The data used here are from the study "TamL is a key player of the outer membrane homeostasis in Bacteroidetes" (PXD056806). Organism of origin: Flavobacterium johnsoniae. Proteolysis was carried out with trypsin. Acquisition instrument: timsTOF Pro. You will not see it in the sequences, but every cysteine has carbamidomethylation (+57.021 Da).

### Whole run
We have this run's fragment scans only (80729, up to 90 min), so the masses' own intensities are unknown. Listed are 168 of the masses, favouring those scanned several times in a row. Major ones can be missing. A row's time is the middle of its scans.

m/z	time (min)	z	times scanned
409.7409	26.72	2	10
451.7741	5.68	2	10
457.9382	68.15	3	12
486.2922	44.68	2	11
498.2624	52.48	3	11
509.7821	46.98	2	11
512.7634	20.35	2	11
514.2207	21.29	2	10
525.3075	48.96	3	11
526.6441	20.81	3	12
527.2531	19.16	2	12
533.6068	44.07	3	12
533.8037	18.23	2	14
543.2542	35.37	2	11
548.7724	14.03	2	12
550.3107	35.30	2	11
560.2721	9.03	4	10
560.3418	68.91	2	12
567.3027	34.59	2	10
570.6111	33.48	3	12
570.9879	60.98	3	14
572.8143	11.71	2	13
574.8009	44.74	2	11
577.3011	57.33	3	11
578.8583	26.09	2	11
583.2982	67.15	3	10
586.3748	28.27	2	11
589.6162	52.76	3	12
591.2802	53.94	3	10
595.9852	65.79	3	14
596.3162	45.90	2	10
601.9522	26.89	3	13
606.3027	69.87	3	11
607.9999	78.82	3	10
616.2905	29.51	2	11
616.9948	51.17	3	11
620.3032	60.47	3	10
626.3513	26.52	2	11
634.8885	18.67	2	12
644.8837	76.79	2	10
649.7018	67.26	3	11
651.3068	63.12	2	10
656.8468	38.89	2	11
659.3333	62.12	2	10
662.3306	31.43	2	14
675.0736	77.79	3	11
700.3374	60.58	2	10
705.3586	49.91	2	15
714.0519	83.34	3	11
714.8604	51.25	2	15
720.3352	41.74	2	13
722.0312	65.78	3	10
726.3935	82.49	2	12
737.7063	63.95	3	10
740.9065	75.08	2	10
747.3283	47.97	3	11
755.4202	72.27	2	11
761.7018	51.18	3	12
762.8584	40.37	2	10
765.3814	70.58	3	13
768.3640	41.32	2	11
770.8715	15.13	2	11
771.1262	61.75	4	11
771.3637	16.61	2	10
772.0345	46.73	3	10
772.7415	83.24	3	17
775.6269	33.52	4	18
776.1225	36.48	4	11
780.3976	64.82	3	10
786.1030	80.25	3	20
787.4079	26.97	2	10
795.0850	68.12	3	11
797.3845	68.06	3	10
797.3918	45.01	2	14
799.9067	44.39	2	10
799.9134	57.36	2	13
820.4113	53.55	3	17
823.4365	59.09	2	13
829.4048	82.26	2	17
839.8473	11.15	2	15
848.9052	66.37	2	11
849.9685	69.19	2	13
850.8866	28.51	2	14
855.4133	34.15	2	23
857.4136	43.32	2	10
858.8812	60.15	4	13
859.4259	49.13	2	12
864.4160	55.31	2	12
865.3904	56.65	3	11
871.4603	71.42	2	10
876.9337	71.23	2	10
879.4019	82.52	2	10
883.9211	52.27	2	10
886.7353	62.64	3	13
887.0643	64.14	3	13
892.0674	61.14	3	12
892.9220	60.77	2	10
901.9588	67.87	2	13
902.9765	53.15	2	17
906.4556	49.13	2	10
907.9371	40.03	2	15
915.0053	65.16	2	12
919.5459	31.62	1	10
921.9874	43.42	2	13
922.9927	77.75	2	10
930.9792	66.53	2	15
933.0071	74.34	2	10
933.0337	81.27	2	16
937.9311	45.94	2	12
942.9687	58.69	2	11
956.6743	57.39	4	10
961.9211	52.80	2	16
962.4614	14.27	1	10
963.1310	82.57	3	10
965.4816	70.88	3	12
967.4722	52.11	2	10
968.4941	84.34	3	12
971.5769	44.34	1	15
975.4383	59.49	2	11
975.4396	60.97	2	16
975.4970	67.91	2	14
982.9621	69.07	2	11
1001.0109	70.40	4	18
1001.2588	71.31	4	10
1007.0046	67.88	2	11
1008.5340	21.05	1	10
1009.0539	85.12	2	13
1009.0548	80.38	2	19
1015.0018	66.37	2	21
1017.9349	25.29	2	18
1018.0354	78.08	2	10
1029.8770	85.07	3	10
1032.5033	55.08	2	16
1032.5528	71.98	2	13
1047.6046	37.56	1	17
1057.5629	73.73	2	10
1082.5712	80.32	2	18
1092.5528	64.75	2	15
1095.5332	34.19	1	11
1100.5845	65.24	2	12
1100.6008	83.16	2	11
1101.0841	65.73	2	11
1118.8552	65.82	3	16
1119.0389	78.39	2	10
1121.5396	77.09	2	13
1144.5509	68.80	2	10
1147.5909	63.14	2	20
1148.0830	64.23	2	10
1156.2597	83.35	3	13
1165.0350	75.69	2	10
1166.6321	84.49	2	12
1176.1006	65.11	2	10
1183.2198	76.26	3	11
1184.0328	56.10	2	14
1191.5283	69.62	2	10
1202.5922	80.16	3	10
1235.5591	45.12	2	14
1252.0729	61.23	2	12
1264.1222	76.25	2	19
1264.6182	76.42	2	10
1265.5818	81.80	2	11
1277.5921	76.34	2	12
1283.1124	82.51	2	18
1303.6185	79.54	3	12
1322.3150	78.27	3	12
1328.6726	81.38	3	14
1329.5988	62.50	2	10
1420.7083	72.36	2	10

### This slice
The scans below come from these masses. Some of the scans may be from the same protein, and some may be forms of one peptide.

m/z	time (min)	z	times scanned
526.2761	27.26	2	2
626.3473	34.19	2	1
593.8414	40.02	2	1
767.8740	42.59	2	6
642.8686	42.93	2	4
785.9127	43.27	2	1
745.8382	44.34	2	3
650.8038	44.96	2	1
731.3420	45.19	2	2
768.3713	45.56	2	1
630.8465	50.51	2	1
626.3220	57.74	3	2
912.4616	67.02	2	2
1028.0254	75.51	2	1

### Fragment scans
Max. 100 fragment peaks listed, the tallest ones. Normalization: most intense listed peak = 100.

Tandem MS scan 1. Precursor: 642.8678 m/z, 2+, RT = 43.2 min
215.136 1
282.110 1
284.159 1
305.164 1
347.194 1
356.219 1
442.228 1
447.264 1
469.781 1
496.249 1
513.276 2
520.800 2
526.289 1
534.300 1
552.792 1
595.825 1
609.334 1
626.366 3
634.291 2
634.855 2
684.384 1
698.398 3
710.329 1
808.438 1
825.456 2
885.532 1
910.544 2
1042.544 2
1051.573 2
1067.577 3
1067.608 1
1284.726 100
Match: NRELLAQLEAK, fairly confident
Peak assignments: 347.194 y3, 469.781 b8++, 496.249 b4-NH3, 513.276 b4, 534.300 b9++, 609.334 b5-NH3, 626.366 b5, 808.438 b7-NH3, 825.456 b7, 885.532 y8, 1067.577 b9, 1284.726 prec

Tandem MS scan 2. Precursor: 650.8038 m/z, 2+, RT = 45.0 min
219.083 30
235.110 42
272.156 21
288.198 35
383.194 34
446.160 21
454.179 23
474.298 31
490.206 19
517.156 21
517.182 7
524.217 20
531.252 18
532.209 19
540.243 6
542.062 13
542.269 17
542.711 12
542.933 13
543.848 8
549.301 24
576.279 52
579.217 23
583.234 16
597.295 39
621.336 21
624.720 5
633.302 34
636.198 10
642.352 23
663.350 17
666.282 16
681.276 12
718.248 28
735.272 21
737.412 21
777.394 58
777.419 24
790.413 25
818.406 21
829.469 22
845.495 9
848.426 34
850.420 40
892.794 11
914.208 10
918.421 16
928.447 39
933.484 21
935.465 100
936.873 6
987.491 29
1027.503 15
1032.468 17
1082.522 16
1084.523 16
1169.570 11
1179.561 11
Match: MSFSANNMTVAK, confident
Peak assignments: 219.083 b2, 524.217 b5, 549.301 y5, 576.279 y11-H2O++, 663.350 y6, 735.272 b7-NH3, 777.394 y7, 848.426 y8, 918.421 y9-NH3, 935.465 y9, 1082.522 y10, 1169.570 y11

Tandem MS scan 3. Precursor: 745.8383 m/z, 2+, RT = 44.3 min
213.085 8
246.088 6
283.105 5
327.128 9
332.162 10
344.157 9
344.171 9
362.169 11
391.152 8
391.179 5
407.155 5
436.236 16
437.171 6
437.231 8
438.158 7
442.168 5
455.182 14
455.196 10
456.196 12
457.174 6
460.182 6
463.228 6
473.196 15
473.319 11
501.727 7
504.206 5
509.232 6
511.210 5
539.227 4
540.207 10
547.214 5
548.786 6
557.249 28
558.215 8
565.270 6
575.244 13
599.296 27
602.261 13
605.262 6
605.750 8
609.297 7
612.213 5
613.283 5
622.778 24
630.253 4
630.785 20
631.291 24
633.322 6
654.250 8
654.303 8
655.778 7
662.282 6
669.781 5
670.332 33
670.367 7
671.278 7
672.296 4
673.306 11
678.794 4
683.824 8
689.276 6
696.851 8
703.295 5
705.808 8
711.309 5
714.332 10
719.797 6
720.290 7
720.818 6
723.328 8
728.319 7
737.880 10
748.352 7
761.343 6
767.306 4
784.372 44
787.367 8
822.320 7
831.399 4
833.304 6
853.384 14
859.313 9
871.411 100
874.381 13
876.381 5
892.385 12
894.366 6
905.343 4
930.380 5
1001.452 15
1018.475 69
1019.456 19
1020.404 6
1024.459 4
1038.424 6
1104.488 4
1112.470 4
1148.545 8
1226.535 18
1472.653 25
Match: ETNQFSNAYNFR, confident
Peak assignments: 213.085 b2-H2O, 327.128 b3-H2O, 344.157 int. TNQ, 436.236 y3, 455.182 b4-H2O, 473.196 b4, 599.296 y4, 602.261 b5-H2O, 630.785 y10++, 631.291 y10++ M+1, 670.332 y5, 689.276 b6-H2O, 784.372 y6, 853.384 y7-H2O, 871.411 y7, 874.381 b8-H2O, 892.385 b8, 1001.452 y8-NH3, 1018.475 y8, 1038.424 b9-NH3

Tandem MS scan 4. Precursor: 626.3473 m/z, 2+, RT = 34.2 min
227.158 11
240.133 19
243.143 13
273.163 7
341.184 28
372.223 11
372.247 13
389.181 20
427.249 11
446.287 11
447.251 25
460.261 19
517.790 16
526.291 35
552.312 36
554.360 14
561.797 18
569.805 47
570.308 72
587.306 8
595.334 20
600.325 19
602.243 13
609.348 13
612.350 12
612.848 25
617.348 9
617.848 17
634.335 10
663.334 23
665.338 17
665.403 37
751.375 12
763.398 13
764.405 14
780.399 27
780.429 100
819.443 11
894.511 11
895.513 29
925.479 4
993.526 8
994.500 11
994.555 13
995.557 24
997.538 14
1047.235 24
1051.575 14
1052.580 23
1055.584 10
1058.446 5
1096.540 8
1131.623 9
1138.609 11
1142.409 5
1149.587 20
Match: LSGTLDLYNKK, confident
Peak assignments: 240.133 b3-H2O, 341.184 b4-H2O, 372.223 y3-NH3, 447.251 y7++, 526.291 y9++, 552.312 y4, 569.805 y10++, 587.306 b6, 617.348 prec-H2O++, 665.403 y5, 763.398 y6-NH3, 780.429 y6, 994.555 y8, 1051.575 y9, 1138.609 y10

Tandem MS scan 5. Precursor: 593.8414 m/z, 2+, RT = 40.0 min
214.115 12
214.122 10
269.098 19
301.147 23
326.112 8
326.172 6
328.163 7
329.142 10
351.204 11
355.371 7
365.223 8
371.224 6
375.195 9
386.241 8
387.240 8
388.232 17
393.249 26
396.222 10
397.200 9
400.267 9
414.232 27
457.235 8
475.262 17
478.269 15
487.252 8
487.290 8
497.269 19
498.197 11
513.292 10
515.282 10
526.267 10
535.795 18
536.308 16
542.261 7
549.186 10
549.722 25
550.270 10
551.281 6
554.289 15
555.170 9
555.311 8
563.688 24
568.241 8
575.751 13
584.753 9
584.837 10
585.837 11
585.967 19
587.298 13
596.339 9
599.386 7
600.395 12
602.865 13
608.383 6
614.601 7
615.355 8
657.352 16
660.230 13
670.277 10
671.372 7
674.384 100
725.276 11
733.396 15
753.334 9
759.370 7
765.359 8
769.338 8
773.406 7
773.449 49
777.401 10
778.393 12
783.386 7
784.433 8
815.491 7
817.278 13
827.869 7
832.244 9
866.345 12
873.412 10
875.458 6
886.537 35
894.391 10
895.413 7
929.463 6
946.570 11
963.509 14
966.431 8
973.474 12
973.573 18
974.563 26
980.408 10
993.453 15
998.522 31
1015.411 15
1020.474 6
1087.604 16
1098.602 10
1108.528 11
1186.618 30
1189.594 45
Match: VNSLVTVVNNK, confident
Peak assignments: 214.122 b2, 301.147 b3, 328.163 int. VNN, 375.195 y3, 386.241 a4, 396.222 b4-H2O, 414.232 b4, 457.235 y4-NH3, 487.290 y9++, 535.795 y10-NH3++, 584.837 prec-H2O++, 596.339 b6-H2O, 657.352 y6-NH3, 674.384 y6, 773.449 y7, 886.537 y8, 973.573 y9, 1087.604 y10

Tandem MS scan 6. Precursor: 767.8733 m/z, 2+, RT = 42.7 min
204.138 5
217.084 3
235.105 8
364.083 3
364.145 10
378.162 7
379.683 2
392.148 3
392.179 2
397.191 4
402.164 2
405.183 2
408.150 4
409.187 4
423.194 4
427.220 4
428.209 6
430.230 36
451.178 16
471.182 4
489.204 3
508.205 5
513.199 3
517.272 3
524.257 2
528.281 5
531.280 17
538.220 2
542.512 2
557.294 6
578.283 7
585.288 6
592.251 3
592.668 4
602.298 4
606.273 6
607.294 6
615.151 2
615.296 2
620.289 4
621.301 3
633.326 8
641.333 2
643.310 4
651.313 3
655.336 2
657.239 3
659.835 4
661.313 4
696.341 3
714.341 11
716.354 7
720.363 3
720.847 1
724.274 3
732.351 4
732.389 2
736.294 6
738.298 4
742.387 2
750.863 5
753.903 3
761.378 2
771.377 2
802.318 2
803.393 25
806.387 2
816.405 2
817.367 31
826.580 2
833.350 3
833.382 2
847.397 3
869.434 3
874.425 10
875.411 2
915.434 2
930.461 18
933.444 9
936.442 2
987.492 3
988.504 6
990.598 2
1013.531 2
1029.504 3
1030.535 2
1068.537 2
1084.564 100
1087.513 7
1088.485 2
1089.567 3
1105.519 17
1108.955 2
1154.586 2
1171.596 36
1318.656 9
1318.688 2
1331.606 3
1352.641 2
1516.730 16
Match: SEFSPLASNATPEGK, confident
Peak assignments: 204.138 y2, 217.084 b2, 235.105 int. FS, 364.145 b3, 430.230 y4, 451.178 b4, 531.280 y5, 585.288 y6-NH3, 633.326 a6, 643.310 b6-H2O, 651.313 y13-NH3++, 659.835 y13++, 661.313 b6, 714.341 b7-H2O, 716.354 y7, 732.351 b7, 803.393 y8, 874.425 y9, 915.434 b9-H2O, 933.444 b9, 987.492 y10, 1084.564 y11, 1087.513 b11-H2O, 1088.485 b11-NH3, 1105.519 b11, 1154.586 y12-NH3, 1171.596 y12, 1318.656 y13, 1331.606 b13

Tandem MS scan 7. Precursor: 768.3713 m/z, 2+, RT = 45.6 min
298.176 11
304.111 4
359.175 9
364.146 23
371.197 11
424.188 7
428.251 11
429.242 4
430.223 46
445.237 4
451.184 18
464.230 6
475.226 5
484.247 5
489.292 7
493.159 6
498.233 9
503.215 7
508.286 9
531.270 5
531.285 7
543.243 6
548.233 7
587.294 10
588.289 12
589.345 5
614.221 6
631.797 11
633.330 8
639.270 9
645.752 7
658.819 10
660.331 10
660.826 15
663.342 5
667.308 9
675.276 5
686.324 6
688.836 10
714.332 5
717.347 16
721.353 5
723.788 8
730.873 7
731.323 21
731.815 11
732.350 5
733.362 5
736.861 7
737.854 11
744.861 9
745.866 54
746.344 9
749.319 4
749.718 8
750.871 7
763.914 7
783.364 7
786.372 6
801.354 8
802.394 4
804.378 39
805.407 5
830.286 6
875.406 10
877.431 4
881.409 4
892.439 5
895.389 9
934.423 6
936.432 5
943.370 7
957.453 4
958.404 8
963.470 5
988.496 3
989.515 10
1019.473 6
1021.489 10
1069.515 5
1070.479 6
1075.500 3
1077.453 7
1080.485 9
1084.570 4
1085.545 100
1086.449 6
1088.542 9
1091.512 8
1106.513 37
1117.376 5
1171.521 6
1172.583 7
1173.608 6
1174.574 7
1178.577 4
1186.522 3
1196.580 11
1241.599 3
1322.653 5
Compared with scan 6, this peptide measures about 1.00 Da heavier. The peaks in common include scan 6's b3, b4, b7, y4 and y5. Moved by the same mass: that scan's b9 to 934.423, b11 to 1106.513, y7 to 717.347, y8 to 804.378, y9 to 875.406.
Match: SEFSPLASN[Deamidated]ATPEGK, fairly confident
Peak assignments: 298.176 int. SPL, 359.175 y7++, 364.146 b3, 430.223 y4, 451.184 b4, 531.270 y5, 548.233 b5, 660.331 y13++, 714.332 b7-H2O, 717.347 y7, 732.350 b7, 786.372 y8-H2O, 804.378 y8, 875.406 y9, 934.423 b9, 988.496 y10, 1085.545 y11, 1106.513 b11, 1172.583 y12, 1186.522 b12-NH3

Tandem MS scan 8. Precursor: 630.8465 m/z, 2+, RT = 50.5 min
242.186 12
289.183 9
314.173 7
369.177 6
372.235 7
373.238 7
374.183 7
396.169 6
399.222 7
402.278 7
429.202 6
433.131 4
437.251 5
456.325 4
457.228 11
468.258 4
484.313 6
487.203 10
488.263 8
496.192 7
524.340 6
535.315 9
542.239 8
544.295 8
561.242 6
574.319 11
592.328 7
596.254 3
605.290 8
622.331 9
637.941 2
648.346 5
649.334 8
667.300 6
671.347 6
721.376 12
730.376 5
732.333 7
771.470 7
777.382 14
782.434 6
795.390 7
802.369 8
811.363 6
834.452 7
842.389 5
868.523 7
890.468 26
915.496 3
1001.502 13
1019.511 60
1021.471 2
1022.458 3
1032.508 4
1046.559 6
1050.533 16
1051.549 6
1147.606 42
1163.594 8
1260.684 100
Match: LKELEDMIAAK, confident
Peak assignments: 242.186 b2, 289.183 y3, 402.278 y4, 484.313 b4, 487.203 int. ELED, 622.331 prec-NH3++, 648.346 y6, 777.382 y7, 842.389 b7-NH3, 890.468 y8, 1001.502 y9-H2O, 1019.511 y9, 1147.606 y10, 1260.684 prec

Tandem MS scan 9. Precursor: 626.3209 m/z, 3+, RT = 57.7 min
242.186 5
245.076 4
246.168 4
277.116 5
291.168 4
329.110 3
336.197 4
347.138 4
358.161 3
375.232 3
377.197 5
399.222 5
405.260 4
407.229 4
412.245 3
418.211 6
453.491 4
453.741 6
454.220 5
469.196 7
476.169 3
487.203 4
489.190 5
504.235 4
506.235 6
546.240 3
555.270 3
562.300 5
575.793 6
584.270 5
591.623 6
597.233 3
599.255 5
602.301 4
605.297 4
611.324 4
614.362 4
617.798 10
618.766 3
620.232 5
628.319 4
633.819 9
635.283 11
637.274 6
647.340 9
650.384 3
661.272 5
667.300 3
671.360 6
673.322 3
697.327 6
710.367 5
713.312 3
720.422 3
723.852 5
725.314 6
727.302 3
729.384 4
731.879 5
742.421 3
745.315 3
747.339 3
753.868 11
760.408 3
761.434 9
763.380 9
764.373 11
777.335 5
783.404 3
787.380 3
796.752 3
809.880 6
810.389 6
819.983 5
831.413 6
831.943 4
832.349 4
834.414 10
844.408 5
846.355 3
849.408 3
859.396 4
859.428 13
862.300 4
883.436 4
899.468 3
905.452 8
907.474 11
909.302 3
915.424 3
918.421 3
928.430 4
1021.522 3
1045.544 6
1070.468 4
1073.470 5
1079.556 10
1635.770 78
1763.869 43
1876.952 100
Relative to scan 8, the neutral mass is about 616.26 Da heavier. Recurring here: scan 8's b2. Shifted by that mass: scan 8's y3 to 905.452 (y8 here), y9 to 1635.770 (y14 here), y10 to 1763.869 (y15 here).
Match: LKELEDMIAAKEEAMR, confident
Peak assignments: 242.186 b2, 358.161 int. LED, 377.197 y3, 487.203 int. ELED, 506.235 y4, 635.283 y5, 697.327 y12++, 710.367 b6-H2O, 753.868 y13++, 763.380 y6, 809.880 y14-NH3++, 834.414 y7, 859.428 b7, 905.452 y8, 1635.770 y14, 1763.869 y15, 1876.952 prec

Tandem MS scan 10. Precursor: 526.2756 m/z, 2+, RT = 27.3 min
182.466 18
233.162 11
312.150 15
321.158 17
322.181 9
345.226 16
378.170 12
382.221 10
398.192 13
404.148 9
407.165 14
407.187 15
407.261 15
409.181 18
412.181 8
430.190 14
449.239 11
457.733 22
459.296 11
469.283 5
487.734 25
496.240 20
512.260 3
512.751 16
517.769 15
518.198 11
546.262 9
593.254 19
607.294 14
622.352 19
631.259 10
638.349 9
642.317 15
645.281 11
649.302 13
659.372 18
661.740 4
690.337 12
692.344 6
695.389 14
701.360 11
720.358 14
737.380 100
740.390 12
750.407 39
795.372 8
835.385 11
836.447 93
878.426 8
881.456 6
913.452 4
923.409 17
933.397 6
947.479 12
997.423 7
Match: NTVDYVNVK, confident
Peak assignments: 412.181 b4-H2O, 430.190 b4, 593.254 b5, 622.352 y5, 720.358 y6-NH3, 737.380 y6, 836.447 y7

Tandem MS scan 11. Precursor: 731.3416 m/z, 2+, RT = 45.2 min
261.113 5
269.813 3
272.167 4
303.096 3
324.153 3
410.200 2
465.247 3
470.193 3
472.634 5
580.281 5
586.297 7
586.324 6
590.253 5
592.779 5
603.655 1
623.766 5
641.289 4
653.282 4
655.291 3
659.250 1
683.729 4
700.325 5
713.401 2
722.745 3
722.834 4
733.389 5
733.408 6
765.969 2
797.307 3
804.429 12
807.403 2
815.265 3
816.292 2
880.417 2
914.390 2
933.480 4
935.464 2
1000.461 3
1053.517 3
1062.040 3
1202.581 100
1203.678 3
Match: MQPGDEAFTNVPR, confident
Peak assignments: 272.167 y2, 586.324 y5, 592.779 y11-H2O++, 722.834 prec-NH3++, 733.408 y6, 804.429 y7, 933.480 y8, 1202.581 y11

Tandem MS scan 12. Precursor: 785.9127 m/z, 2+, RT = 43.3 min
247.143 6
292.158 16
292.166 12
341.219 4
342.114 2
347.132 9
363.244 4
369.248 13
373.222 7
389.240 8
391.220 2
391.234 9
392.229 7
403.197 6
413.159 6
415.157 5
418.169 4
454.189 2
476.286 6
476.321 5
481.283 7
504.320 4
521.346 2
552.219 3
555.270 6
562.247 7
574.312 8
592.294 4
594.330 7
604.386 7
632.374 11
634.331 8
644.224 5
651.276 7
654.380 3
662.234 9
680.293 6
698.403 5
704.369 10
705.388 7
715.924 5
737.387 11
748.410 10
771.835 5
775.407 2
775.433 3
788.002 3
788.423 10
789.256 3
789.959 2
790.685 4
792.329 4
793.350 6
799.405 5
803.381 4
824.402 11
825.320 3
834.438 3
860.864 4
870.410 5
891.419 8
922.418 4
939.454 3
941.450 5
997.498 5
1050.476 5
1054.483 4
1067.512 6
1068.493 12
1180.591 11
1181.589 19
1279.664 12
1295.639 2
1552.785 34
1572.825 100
Match: YKVLQDSYNALEK, confident
Peak assignments: 292.166 b2, 341.219 int. VLQ, 363.244 a3, 373.222 b3-H2O, 389.240 y3, 391.234 b3, 476.321 a4, 504.320 b4, 574.312 y5, 604.386 a5, 632.374 b5, 704.369 y12++, 737.387 y6, 824.402 y7, 834.438 b7, 922.418 y8-NH3, 939.454 y8, 997.498 b8, 1050.476 y9-NH3, 1067.512 y9, 1180.591 y10, 1279.664 y11, 1295.639 b11

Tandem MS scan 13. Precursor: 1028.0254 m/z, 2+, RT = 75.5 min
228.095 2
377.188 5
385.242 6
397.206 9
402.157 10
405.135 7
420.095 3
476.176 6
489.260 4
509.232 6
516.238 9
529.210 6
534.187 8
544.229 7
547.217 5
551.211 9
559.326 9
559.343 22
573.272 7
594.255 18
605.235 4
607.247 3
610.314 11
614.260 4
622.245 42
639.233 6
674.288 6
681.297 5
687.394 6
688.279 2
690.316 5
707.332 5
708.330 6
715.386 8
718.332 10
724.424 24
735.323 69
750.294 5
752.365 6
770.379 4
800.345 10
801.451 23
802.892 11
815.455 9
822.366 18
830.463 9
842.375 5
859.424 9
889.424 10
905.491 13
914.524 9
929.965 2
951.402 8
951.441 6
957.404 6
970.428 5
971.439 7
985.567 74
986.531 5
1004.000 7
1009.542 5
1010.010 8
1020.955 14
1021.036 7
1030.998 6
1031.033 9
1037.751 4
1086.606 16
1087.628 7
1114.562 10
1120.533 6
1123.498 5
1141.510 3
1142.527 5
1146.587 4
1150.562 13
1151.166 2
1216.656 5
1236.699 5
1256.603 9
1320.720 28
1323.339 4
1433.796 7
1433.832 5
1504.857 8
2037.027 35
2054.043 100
Match: GYDSQALSFTAINQADLLK, confident
Peak assignments: 402.157 int. DSQA, 405.135 b4-H2O, 534.187 b5-NH3, 551.211 b5, 559.343 y5, 622.245 b6, 687.394 y6, 707.332 a7, 735.323 b7, 801.451 y7, 822.366 b8, 914.524 y8, 951.402 b9-H2O, 985.567 y9, 1086.606 y10, 1123.498 b11-H2O, 1141.510 b11, 1216.656 y11-NH3, 1320.720 y12, 1433.796 y13, 1504.857 y14

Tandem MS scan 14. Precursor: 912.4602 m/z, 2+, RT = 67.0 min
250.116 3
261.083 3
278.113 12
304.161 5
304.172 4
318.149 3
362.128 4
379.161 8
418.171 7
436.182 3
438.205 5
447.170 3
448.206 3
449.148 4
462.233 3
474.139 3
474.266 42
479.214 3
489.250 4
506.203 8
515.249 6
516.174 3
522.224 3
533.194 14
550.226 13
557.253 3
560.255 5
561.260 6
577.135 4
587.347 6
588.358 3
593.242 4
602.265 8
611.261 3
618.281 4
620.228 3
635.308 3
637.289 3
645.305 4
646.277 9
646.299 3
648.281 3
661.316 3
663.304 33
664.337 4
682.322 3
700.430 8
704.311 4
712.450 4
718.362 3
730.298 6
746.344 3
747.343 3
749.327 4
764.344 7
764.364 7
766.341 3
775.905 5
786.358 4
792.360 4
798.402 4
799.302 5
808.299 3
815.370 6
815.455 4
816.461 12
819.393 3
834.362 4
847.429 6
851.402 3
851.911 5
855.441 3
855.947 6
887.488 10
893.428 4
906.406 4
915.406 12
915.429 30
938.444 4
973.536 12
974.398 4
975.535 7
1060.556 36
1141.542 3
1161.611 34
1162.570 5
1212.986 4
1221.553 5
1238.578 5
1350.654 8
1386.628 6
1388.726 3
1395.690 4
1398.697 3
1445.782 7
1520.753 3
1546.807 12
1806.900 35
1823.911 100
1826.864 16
Match: NYTGNLTSSADIIGLER, confident
Peak assignments: 250.116 a2, 261.083 b2-NH3, 278.113 b2, 304.161 y2, 362.128 b3-NH3, 379.161 b3, 418.171 b4-H2O, 436.182 b4, 474.266 y4, 533.194 b5-NH3, 550.226 b5, 587.347 y5, 645.305 b6-H2O, 646.277 b6-NH3, 663.304 b6, 700.430 y6, 746.344 b7-H2O, 747.343 b7-NH3, 764.364 b7, 815.455 y7, 834.362 b8-NH3, 851.402 b8, 855.441 y16++, 855.947 y16++ M+1, 973.536 y9, 1060.556 y10, 1161.611 y11, 1350.654 b13, 1388.726 y13, 1445.782 y14, 1520.753 b15, 1546.807 y15, 1823.911 prec

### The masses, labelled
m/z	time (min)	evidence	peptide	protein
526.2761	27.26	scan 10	NTVDYVNVK	SusC-like TonB-dependent receptor (A5FIC5)
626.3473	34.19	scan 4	LSGTLDLYNKK	SusC-like TonB-dependent receptor (A5FIC5)
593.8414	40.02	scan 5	VNSLVTVVNNK	SusC-like TonB-dependent receptor (A5FIC5)
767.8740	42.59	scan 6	SEFSPLASNATPEGK	Chemotaxis protein MotB (A0A1M6PAU9)
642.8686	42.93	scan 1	NRELLAQLEAK	Chemotaxis protein MotB (A0A1M6PAU9)
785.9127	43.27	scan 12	YKVLQDSYNALEK	Chemotaxis protein MotB (A0A1M6PAU9)
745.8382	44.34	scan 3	ETNQFSNAYNFR	SusC-like TonB-dependent receptor (A5FIC5)
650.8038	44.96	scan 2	MSFSANNMTVAK	SusC-like TonB-dependent receptor (A5FIC5)
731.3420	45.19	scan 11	MQPGDEAFTNVPR	SusC-like TonB-dependent receptor (A5FIC5)
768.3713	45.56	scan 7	SEFSPLASN[Deamidated]ATPEGK	Chemotaxis protein MotB (A0A1M6PAU9)
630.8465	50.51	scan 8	LKELEDMIAAK	Chemotaxis protein MotB (A0A1M6PAU9)
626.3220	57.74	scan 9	LKELEDMIAAKEEAMR	Chemotaxis protein MotB (A0A1M6PAU9)
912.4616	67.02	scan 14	NYTGNLTSSADIIGLER	SusC-like TonB-dependent receptor (A5FIC5)
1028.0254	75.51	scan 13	GYDSQALSFTAINQADLLK	SusC-like TonB-dependent receptor (A5FIC5)

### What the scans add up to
- Scans 1, 6, 7, 8, 9 and 12: 5 peptides of Chemotaxis protein MotB (SAMN05444388_10823, A0A1M6PAU9). These scans cover residues 88-100, 113-123, 141-156 and 275-289 of its 314 residues.
- Scans 2, 3, 4, 5, 10, 11, 13 and 14: 8 peptides of SusC-like TonB-dependent receptor (Fjoh_2008, A5FIC5). These scans cover residues 47-58, 364-380, 643-653, 666-677, 714-732, 886-896, 956-964 and 1094-1106 of its 1198 residues.